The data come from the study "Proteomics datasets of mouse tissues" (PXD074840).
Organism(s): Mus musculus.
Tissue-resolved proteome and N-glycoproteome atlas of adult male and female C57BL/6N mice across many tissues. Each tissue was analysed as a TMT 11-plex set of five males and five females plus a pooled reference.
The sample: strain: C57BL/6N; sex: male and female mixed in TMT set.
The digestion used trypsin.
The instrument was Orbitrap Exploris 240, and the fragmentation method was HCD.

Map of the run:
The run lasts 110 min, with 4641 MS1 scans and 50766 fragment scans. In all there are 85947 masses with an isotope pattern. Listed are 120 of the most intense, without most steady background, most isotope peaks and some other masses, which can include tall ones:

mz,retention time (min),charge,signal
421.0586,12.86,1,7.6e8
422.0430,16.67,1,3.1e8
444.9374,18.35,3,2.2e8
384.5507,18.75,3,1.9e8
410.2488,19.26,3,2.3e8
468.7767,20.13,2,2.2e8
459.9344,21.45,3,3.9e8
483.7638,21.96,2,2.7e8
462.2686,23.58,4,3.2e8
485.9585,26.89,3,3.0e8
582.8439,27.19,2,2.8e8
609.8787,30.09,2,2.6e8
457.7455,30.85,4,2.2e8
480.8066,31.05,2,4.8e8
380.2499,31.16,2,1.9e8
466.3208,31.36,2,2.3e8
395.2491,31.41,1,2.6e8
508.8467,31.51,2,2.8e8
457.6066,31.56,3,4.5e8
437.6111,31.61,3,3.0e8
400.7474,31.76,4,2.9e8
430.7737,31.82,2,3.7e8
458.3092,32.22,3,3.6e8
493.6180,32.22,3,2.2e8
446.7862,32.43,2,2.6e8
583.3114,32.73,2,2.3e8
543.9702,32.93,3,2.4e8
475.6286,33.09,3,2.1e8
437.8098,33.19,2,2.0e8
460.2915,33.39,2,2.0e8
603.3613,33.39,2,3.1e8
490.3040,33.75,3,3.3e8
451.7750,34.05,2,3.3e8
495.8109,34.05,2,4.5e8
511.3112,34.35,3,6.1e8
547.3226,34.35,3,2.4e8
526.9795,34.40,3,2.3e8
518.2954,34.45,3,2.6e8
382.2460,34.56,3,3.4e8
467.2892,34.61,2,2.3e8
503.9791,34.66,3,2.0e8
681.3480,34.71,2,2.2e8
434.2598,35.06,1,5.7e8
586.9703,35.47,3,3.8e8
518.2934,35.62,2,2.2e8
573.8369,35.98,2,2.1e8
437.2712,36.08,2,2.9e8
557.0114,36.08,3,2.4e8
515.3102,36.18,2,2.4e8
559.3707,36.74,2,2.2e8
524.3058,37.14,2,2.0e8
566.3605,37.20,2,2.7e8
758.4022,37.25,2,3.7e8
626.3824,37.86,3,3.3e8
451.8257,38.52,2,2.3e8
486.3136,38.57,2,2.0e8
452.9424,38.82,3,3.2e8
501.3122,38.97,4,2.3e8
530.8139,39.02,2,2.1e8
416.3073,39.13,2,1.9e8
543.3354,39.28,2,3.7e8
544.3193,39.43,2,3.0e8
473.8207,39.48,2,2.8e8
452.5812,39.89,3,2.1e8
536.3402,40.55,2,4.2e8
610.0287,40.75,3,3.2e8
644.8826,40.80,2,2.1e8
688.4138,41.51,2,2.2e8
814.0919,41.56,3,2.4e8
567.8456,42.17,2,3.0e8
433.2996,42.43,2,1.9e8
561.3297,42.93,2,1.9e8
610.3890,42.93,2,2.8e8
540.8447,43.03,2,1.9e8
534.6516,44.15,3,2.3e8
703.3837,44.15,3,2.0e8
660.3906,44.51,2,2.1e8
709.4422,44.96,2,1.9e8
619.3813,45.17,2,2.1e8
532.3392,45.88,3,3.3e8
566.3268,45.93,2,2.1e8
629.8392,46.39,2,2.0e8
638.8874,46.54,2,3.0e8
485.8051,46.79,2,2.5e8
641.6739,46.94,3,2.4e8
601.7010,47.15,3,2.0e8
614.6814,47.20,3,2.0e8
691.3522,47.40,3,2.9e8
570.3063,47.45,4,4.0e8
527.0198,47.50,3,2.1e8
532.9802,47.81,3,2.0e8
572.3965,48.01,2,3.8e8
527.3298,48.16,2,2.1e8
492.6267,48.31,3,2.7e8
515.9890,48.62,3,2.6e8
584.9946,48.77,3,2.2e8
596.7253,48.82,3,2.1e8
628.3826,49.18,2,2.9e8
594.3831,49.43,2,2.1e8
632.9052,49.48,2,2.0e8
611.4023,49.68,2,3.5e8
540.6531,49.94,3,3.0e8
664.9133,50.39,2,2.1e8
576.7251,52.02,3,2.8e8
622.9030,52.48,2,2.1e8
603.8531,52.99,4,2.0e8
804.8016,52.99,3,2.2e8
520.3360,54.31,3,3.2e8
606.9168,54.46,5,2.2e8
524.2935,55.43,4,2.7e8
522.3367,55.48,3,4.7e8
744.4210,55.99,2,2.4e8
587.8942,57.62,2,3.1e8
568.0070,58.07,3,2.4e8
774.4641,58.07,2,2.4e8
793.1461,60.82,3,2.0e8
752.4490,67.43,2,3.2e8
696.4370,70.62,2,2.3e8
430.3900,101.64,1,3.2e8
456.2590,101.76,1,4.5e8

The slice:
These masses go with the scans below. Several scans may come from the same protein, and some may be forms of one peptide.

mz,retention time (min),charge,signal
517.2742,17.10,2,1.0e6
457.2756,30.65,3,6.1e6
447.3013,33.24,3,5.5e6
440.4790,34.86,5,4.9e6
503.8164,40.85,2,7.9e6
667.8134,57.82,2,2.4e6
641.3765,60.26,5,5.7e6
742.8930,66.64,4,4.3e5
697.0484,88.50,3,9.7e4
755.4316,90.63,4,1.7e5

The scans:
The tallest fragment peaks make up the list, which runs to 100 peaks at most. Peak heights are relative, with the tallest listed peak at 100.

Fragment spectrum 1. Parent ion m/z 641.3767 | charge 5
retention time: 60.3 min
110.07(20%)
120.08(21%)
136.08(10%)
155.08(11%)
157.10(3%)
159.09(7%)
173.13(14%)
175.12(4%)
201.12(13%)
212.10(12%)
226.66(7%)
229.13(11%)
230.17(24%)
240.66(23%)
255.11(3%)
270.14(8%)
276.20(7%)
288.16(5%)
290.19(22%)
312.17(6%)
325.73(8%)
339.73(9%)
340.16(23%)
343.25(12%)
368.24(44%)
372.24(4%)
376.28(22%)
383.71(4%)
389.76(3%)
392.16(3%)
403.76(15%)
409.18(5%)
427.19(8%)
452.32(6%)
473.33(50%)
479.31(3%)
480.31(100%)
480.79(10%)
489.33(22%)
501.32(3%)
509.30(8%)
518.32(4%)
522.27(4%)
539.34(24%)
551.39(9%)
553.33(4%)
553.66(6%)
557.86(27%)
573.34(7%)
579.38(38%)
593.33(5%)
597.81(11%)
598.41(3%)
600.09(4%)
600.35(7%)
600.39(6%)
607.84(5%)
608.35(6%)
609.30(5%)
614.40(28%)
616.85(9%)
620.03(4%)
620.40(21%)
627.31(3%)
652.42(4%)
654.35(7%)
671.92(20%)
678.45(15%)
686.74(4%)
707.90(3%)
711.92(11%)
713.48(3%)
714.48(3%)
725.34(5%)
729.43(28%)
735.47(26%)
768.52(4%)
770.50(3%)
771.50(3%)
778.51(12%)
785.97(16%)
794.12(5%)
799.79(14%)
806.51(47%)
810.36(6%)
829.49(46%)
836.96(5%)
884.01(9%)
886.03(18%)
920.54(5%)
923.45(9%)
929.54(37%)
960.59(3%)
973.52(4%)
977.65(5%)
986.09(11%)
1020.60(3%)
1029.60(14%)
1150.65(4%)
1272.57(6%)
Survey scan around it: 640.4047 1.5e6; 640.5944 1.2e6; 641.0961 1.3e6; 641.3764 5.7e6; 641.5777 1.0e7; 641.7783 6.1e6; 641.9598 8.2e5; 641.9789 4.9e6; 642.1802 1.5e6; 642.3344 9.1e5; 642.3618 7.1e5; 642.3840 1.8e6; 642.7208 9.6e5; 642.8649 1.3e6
Marked peaks: 376.28: y1 +K[TMT6plex], 473.33: y2 +P, 620.40: y3 +F, 977.65: y4 +K[TMT6plex], 489.33: y4^2, 557.86: y5^2 +H, 372.24: y5^3, 614.40: y6^2 +L, 671.92: y7^2 +D, 729.43: y8^2 +D, 785.97: y9^2 +L, 829.49: y10^2 +S, 553.33: y10^3, 886.03: y11^2 +L, 929.54: y12^2 +S, 620.03: y12^3, 986.09: y13^2 +L, 1029.60: y14^2 +S, 686.74: y14^3, 1150.65: y17^2 +GGQ, 799.79: y18^3 +P, 343.25: b1 +[TMT6plex]-L, 480.31: b2 +H, 240.66: b2^2, 579.38: b3 +V, 290.19: b3^2, 678.45: b4 +V, 339.73: b4^2, 735.47: b5 +G, 368.24: b5^2, 806.51: b6 +A, 403.76: b6^2, 960.59: b8 +PG, 480.79: b8^2, 509.30: b9^2 +G, 573.34: b10^2 +Q, 616.85: b11^2 +S, 920.54: y12-H2O^2, 1020.60: y14-H2O^2, 607.84: b11-H2O^2, 707.90: b13-H2O^2, 452.32: a2, 551.39: a3, 778.51: a6, 155.08: PG internal, 157.10: VG internal, 173.13: SL-CO internal, 201.12: SL internal, 212.10: PGG internal, 270.14: SLS-H2O internal, 288.16: SLS internal, 340.16: PGGQ internal, 427.19: PGGQS internal, 110.07: imm(H), 120.08: imm(F), 230.17: tag ion, 553.66: y10^3 isotope, 608.35: b11-H2O^2 isotope
Call: [TMT6plex]-LHVVGAPGGQSLSLSLDDLHK[TMT6plex]FPK[TMT6plex] [99%]
From: Sulfite oxidase, mitochondrial (Suox, Q8R086)

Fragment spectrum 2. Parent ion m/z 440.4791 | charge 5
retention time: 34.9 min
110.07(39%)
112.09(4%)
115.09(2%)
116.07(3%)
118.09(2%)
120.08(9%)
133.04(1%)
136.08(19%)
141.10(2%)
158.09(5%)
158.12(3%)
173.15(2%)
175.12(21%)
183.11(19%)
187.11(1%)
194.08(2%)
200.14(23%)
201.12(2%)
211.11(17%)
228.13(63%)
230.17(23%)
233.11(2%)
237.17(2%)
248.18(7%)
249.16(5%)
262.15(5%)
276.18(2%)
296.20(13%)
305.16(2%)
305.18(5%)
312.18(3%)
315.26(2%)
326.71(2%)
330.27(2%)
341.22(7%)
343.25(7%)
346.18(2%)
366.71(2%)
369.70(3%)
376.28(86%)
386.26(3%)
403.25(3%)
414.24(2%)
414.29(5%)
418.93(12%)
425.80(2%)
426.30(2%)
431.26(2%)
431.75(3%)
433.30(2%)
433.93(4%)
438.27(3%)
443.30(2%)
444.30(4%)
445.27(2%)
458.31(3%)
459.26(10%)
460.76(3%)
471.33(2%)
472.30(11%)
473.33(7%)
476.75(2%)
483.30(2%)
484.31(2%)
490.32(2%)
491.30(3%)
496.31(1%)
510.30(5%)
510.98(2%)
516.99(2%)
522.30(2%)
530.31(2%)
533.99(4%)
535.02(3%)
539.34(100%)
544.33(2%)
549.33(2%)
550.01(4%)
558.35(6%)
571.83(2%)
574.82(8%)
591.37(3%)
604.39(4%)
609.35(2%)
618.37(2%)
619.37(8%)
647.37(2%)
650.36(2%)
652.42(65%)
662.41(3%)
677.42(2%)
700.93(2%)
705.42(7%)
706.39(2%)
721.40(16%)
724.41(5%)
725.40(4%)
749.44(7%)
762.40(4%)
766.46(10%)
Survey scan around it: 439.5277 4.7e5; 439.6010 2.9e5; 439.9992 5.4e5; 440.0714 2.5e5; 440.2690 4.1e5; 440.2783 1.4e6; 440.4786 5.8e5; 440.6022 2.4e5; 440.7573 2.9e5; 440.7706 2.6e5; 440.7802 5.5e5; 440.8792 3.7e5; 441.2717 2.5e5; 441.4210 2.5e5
Marked peaks: none made
Call: not identified

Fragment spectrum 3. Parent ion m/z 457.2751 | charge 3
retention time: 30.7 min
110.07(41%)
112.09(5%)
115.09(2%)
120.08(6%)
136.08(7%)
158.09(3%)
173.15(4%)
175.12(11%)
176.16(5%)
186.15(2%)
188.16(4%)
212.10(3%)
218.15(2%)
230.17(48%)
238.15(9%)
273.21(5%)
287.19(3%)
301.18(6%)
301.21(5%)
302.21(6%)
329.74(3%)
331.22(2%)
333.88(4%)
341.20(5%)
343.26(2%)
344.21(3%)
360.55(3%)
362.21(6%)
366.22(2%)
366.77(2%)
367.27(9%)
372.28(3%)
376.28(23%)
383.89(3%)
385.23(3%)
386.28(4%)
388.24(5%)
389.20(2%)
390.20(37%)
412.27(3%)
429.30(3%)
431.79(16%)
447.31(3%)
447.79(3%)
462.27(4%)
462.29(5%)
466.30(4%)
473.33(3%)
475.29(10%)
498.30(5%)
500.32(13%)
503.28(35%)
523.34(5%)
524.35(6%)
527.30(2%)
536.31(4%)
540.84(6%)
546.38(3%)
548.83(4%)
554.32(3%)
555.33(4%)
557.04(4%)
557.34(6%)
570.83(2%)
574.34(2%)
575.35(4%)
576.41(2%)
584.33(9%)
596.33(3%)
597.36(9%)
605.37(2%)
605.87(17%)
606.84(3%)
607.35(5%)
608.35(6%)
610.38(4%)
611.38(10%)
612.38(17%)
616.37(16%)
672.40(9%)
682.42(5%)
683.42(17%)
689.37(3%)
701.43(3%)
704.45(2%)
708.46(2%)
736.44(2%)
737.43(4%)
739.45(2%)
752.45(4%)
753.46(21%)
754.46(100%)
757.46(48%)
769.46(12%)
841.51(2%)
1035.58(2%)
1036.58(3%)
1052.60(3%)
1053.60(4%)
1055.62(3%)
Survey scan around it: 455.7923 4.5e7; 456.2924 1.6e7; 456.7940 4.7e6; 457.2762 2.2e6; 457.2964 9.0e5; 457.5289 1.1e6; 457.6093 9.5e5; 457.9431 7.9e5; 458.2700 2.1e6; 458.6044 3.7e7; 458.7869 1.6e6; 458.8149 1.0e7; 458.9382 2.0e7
Marked peaks: 175.12: y1 +R, 462.27: y4 +SLS, 575.35: y5 +L, 672.40: y6 +P, 769.46: y7 +P, 385.23: y7^2, 331.22: b1 +[TMT6plex]-T, 301.18: b3^2 +NR, 498.30: b7^2, 158.09: y1-NH3, 557.34: y5-H2O, 584.33: b3-NH3, 341.20: b4-NH3^2, 112.09: imm(R-NH3), 230.17: tag ion
Call: [TMT6plex]-TNRPPLSLSR [90%]
From: Large ribosomal subunit protein eL18 (Rpl18, P35980)

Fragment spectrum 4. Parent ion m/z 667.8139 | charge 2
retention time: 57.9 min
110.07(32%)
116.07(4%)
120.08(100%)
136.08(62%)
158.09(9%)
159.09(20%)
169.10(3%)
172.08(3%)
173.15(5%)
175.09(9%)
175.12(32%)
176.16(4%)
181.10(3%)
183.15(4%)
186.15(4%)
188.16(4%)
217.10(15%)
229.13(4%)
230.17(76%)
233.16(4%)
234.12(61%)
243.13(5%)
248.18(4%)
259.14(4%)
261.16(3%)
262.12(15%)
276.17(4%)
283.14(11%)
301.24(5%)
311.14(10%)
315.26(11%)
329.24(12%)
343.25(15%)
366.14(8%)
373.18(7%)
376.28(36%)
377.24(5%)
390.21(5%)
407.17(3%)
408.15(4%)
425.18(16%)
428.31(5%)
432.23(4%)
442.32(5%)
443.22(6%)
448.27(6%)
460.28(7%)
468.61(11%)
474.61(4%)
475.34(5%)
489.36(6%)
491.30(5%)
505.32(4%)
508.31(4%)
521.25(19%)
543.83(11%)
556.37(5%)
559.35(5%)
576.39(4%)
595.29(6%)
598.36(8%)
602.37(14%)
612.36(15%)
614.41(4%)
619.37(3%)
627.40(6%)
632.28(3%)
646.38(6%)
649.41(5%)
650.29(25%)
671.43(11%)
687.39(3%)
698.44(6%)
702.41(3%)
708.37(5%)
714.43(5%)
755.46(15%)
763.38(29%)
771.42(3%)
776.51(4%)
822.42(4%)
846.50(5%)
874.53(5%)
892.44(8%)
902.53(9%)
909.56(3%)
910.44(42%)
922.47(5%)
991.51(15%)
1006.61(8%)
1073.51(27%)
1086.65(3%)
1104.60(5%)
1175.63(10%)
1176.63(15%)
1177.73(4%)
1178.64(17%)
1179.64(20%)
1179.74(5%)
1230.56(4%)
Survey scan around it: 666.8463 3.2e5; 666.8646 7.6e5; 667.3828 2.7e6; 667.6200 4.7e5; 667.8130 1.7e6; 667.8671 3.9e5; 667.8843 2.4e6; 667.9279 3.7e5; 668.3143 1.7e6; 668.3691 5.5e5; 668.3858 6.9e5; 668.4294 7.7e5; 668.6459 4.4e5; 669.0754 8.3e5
Marked peaks: none made
Call: none found

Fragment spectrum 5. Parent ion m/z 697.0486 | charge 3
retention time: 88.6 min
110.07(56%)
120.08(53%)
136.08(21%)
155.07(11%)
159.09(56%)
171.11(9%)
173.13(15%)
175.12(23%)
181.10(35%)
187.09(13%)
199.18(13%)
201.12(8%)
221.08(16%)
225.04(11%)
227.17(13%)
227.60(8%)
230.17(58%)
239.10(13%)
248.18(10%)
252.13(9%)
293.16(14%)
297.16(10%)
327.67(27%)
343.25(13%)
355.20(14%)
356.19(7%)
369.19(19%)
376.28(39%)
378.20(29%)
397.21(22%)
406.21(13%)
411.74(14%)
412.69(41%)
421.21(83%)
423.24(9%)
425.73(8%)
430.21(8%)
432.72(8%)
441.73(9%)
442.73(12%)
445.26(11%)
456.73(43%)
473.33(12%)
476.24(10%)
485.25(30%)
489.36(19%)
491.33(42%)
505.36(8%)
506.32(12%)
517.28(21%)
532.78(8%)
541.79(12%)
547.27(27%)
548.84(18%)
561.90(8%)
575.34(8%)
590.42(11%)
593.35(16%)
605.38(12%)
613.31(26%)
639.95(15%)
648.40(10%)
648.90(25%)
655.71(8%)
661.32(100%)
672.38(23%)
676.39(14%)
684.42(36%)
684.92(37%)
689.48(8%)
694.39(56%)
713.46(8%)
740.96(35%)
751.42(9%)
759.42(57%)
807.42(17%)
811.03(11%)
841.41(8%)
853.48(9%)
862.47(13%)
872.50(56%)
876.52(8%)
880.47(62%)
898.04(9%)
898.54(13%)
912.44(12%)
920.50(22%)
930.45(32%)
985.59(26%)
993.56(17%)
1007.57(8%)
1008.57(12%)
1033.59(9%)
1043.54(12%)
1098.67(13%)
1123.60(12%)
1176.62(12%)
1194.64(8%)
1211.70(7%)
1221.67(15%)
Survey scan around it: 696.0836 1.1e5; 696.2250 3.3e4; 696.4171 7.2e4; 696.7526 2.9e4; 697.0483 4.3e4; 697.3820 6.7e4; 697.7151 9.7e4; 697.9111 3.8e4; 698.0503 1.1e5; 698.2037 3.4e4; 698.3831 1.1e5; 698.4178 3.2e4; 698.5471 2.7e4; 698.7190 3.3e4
Marked peaks: 175.12: y1 +R, 423.24: y3 +FT, 1007.57: y8, 1221.67: y10 +VD, 517.28: b3 +[TMT6plex]-SAE, 327.67: b4^2 +H, 378.20: b5^2 +T, 541.79: b8^2 +LVD, 406.21: y3-NH3, 369.19: b5-H2O^2, 425.73: b6-H2O^2, 532.78: b8-H2O^2, 110.07: imm(H), 120.08: imm(F), 230.17: tag ion
Call: [TMT6plex]-SAEHTLVDMVQLLFTR [90%]
From: Golgi-specific brefeldin A-resistance guanine nucleotide exchange factor 1 (Gbf1, Q6DFZ1)
Looks chimeric with: [TMT6plex]-LYSTWIGGSILASLDTFK[TMT6plex]K[TMT6plex]/4 at m/z 697.66, with 376.28: y1, 506.32: b2, 593.35: b3, 694.39: b4, 880.47: b5, 993.56: b6

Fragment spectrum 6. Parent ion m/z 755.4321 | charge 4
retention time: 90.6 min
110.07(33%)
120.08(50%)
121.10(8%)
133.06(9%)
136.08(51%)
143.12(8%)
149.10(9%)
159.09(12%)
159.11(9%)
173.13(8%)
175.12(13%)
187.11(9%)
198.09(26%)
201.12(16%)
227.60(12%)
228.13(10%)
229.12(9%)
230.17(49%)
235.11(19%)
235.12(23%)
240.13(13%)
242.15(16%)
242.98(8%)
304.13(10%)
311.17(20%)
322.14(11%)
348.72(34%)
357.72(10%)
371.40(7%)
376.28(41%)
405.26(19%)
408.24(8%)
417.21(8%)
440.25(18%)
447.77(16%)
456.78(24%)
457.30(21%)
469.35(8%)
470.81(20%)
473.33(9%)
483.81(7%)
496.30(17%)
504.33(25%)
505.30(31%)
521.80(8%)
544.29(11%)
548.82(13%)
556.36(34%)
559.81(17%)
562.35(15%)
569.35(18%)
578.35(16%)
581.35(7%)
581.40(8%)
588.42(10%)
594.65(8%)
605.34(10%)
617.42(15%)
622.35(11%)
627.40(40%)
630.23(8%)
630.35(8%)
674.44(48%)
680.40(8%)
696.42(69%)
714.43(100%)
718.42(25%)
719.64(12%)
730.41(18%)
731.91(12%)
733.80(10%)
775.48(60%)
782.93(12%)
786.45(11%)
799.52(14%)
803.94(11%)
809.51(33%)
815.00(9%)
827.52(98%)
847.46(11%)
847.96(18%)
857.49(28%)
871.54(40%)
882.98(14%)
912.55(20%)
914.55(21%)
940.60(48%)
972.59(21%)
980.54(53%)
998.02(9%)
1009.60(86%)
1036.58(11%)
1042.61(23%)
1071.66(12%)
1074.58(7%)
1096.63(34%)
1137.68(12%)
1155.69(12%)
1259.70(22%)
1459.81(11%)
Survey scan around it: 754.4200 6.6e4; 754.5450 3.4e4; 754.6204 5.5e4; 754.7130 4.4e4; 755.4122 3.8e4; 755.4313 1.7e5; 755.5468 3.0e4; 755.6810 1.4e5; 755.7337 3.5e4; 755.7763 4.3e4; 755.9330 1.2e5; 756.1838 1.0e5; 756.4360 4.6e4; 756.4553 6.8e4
Marked peaks: 376.28: y1 +K[TMT6plex], 504.33: y2 +Q, 617.42: y3 +I, 674.44: y4 +G, 775.48: y5 +T, 912.55: y6 +H, 456.78: y6^2, 1009.60: y7 +P, 505.30: y7^2, 1096.63: y8 +S, 548.82: y8^2, 1259.70: y9 +Y, 630.35: y9^2, 1459.81: y11 +SI, 730.41: y11^2, 803.94: y12^2 +F, 847.46: y13^2 +S, 882.98: y14^2 +A, 457.30: b3 +[TMT6plex]-VGA, 556.36: b4 +V, 627.40: b5 +A, 714.43: b6 +S, 827.52: b7 +L, 940.60: b8 +I, 1155.69: b10 +QS, 447.77: y6-H2O^2, 496.30: y7-H2O^2, 696.42: b6-H2O, 809.51: b7-H2O, 1137.68: b10-H2O, 799.52: a7, 159.11: SV-CO internal, 173.13: SL-CO internal, 187.11: SV internal, 201.12: SL internal, 228.13: GAV internal, 235.11: SF internal, 235.12: PH internal, 242.15: IQ internal, 304.13: SFS-H2O internal, 322.14: SFS internal, 110.07: imm(H), 120.08: imm(F), 136.08: imm(Y), 230.17: tag ion, 847.96: y13^2 isotope
Call: [TMT6plex]-VGAVASLIQSVASFSIYSPHTGIQK[TMT6plex] [99%]
From: Carboxypeptidase Q (Cpq, Q9WVJ3)

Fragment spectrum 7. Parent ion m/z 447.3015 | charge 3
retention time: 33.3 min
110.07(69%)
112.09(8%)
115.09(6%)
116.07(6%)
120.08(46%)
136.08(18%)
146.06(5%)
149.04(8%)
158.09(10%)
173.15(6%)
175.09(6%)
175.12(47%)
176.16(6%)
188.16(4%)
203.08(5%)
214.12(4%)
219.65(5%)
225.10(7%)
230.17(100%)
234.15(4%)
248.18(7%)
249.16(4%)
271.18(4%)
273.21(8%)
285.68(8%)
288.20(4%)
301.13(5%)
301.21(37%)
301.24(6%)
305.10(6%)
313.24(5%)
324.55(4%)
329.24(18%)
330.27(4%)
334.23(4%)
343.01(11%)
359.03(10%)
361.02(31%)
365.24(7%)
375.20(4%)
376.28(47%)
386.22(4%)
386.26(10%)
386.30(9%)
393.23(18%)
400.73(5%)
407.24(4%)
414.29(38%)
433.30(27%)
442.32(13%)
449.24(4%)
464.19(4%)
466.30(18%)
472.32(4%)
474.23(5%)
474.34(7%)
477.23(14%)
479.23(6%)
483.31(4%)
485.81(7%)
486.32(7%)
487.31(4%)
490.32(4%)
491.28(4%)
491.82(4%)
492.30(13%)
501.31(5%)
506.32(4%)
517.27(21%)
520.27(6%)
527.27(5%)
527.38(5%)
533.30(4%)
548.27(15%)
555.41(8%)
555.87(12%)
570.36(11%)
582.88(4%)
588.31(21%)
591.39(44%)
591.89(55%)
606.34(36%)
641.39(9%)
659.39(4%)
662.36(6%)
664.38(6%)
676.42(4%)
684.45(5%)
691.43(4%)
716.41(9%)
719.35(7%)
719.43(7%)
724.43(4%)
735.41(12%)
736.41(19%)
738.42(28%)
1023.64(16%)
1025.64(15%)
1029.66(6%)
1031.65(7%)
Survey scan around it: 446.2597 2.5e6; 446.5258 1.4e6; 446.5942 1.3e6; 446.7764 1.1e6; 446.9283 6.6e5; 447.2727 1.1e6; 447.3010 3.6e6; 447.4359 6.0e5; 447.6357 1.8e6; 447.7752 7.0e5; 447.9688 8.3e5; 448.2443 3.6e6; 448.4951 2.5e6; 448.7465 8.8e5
Marked peaks: none made
Call: unknown

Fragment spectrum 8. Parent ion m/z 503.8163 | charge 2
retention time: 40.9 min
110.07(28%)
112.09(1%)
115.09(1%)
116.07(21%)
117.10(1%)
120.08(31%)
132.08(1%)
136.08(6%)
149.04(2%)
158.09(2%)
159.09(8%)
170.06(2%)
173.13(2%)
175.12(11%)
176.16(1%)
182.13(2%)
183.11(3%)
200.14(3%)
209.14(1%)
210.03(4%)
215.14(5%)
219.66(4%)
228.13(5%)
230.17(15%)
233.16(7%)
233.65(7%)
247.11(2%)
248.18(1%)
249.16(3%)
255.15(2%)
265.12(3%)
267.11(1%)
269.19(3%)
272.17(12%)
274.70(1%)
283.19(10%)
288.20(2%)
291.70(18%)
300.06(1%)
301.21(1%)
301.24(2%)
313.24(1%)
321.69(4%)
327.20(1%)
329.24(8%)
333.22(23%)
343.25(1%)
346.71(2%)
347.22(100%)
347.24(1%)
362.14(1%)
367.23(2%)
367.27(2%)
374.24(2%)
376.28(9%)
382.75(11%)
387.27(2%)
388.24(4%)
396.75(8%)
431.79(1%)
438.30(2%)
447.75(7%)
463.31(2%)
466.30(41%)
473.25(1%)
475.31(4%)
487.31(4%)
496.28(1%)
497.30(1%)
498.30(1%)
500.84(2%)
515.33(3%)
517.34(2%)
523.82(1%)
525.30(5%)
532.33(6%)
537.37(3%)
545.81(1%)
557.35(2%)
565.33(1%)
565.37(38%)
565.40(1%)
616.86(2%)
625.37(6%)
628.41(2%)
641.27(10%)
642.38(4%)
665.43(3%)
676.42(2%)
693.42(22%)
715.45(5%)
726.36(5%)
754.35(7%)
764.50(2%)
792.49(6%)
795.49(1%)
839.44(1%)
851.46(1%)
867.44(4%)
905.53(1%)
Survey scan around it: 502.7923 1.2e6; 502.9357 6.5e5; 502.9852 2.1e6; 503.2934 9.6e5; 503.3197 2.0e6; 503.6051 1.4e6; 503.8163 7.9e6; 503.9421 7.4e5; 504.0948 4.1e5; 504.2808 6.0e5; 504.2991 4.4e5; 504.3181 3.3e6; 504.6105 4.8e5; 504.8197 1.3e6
Marked peaks: 116.07: y1 +P, 215.14: y2 +V, 329.24: b1 +[TMT6plex]-V, 466.30: b2 +H, 565.37: b3 +V, 693.42: b4 +Q, 347.22: b4^2, 792.49: b5 +V, 396.75: b5^2, 388.24: b5-NH3^2, 301.24: a1, 438.30: a2, 537.37: a3, 665.43: a4, 764.50: a5, 200.14: VQ-CO internal, 228.13: VQ internal, 327.20: VQV internal, 110.07: imm(H), 230.17: tag ion
Call: [TMT6plex]-VHVQVVP [95%]
From: Sulfite oxidase, mitochondrial (Suox, Q8R086)

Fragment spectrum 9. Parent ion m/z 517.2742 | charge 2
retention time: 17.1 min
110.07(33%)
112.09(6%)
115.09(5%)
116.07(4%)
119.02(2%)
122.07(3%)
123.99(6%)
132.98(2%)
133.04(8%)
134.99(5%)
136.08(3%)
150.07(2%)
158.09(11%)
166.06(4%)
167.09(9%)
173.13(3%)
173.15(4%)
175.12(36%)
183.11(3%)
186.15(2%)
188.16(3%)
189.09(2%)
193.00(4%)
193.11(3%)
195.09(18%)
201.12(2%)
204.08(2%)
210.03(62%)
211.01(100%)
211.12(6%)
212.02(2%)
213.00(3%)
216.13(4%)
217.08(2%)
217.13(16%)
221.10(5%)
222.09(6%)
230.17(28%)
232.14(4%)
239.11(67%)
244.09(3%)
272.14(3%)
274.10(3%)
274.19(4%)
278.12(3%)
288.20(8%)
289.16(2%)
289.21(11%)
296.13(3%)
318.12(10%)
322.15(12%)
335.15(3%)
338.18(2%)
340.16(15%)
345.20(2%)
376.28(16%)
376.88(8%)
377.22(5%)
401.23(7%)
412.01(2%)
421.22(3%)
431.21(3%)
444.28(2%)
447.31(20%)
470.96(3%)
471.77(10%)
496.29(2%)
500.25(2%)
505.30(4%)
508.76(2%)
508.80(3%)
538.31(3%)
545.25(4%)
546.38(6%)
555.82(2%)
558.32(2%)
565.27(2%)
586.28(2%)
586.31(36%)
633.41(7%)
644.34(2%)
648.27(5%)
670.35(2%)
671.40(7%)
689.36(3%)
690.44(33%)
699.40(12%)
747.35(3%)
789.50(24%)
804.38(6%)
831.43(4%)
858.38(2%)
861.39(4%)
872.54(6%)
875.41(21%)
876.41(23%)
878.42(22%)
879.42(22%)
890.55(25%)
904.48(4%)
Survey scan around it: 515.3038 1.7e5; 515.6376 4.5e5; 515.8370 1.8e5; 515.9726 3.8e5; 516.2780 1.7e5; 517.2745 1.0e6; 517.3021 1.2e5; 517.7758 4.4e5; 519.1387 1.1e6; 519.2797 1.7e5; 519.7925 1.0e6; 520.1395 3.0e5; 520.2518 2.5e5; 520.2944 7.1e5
Marked peaks: 175.12: y1 +R, 335.15: y2 +C[Carbamidomethyl], 747.35: y6, 401.23: b2 +[TMT6plex]-GN, 586.31: b4 +AN, 699.40: b5 +L, 158.09: y1-NH3, 318.12: y2-NH3, 431.21: y3-NH3, 545.25: y4-NH3, 444.28: a3, 558.32: a4, 671.40: a5, 508.76: p-NH3^2, 112.09: imm(R-NH3), 133.04: imm(C(cam)), 230.17: tag ion
Call: [TMT6plex]-GNANLC[Carbamidomethyl]R [90%]
From: Rabankyrin-5 (Ankfy1, Q810B6)

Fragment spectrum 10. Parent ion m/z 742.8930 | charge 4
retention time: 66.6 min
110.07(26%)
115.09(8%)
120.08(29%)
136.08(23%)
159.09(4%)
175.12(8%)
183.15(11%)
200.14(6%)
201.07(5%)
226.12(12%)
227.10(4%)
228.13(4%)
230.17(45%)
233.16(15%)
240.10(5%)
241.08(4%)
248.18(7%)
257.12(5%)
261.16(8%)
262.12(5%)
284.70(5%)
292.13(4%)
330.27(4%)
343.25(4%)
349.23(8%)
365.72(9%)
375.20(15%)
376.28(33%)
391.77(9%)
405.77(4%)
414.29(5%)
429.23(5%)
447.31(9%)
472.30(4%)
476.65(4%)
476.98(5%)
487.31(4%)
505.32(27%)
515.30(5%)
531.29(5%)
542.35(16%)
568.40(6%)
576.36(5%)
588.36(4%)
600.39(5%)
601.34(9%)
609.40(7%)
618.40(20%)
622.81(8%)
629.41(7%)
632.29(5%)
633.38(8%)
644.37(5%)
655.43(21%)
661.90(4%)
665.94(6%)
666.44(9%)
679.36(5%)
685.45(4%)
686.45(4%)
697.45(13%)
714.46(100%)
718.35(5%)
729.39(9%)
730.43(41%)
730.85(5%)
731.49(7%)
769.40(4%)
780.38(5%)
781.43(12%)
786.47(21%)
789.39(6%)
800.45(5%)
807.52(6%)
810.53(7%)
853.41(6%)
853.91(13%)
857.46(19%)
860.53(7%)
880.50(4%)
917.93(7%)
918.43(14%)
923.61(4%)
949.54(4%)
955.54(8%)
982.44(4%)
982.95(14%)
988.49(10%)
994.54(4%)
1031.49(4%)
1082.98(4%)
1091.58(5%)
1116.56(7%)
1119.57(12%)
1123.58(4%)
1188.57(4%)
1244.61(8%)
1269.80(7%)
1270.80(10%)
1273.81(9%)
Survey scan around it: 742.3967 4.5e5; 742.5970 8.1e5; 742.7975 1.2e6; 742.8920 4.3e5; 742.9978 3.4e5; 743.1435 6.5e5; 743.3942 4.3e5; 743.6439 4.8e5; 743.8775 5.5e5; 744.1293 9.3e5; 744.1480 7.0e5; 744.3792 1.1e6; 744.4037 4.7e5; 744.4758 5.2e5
Marked peaks: 175.12: y1 +R, 531.29: y4 +EQV, 644.37: y5 +L, 781.43: y6 +H, 880.50: y7 +V, 994.54: y8 +N, 1123.58: y9 +E, 375.20: y9^3, 414.29: b2 +[TMT6plex]-AI, 542.35: b3 +Q, 655.43: b4 +I, 786.47: b5 +M, 949.54: b6 +Y, 110.07: imm(H), 136.08: imm(Y), 230.17: tag ion
Call: [TMT6plex]-AIQIMYQNLQQDGLENVHLEQVR [98%]
From: Carboxypeptidase Q (Cpq, Q9WVJ3)

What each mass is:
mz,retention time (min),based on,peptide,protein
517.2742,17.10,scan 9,[TMT6plex]-GNANLC[Carbamidomethyl]R,Ankfy1
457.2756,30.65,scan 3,[TMT6plex]-TNRPPLSLSR,Rpl18
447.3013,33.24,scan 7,unknown,-
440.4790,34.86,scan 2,unknown,-
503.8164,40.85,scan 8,[TMT6plex]-VHVQVVP,Suox
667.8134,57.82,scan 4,unknown,-
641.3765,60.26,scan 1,[TMT6plex]-LHVVGAPGGQSLSLSLDDLHK[TMT6plex]FPK[TMT6plex],Suox
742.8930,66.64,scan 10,[TMT6plex]-AIQIMYQNLQQDGLENVHLEQVR,Cpq
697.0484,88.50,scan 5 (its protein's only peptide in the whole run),[TMT6plex]-SAEHTLVDMVQLLFTR,Gbf1 (rests on one peptide)
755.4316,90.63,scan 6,[TMT6plex]-VGAVASLIQSVASFSIYSPHTGIQK[TMT6plex],Cpq

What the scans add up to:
- Scans 1 and 8: 2 peptides of Sulfite oxidase, mitochondrial (Suox, Q8R086). These scans cover residues 233-256 and 540-546 of its 546 residues.
- Scans 6 and 10: 2 peptides of Carboxypeptidase Q (Cpq, Q9WVJ3). These scans cover residues 85-107 and 195-219 of its 470 residues.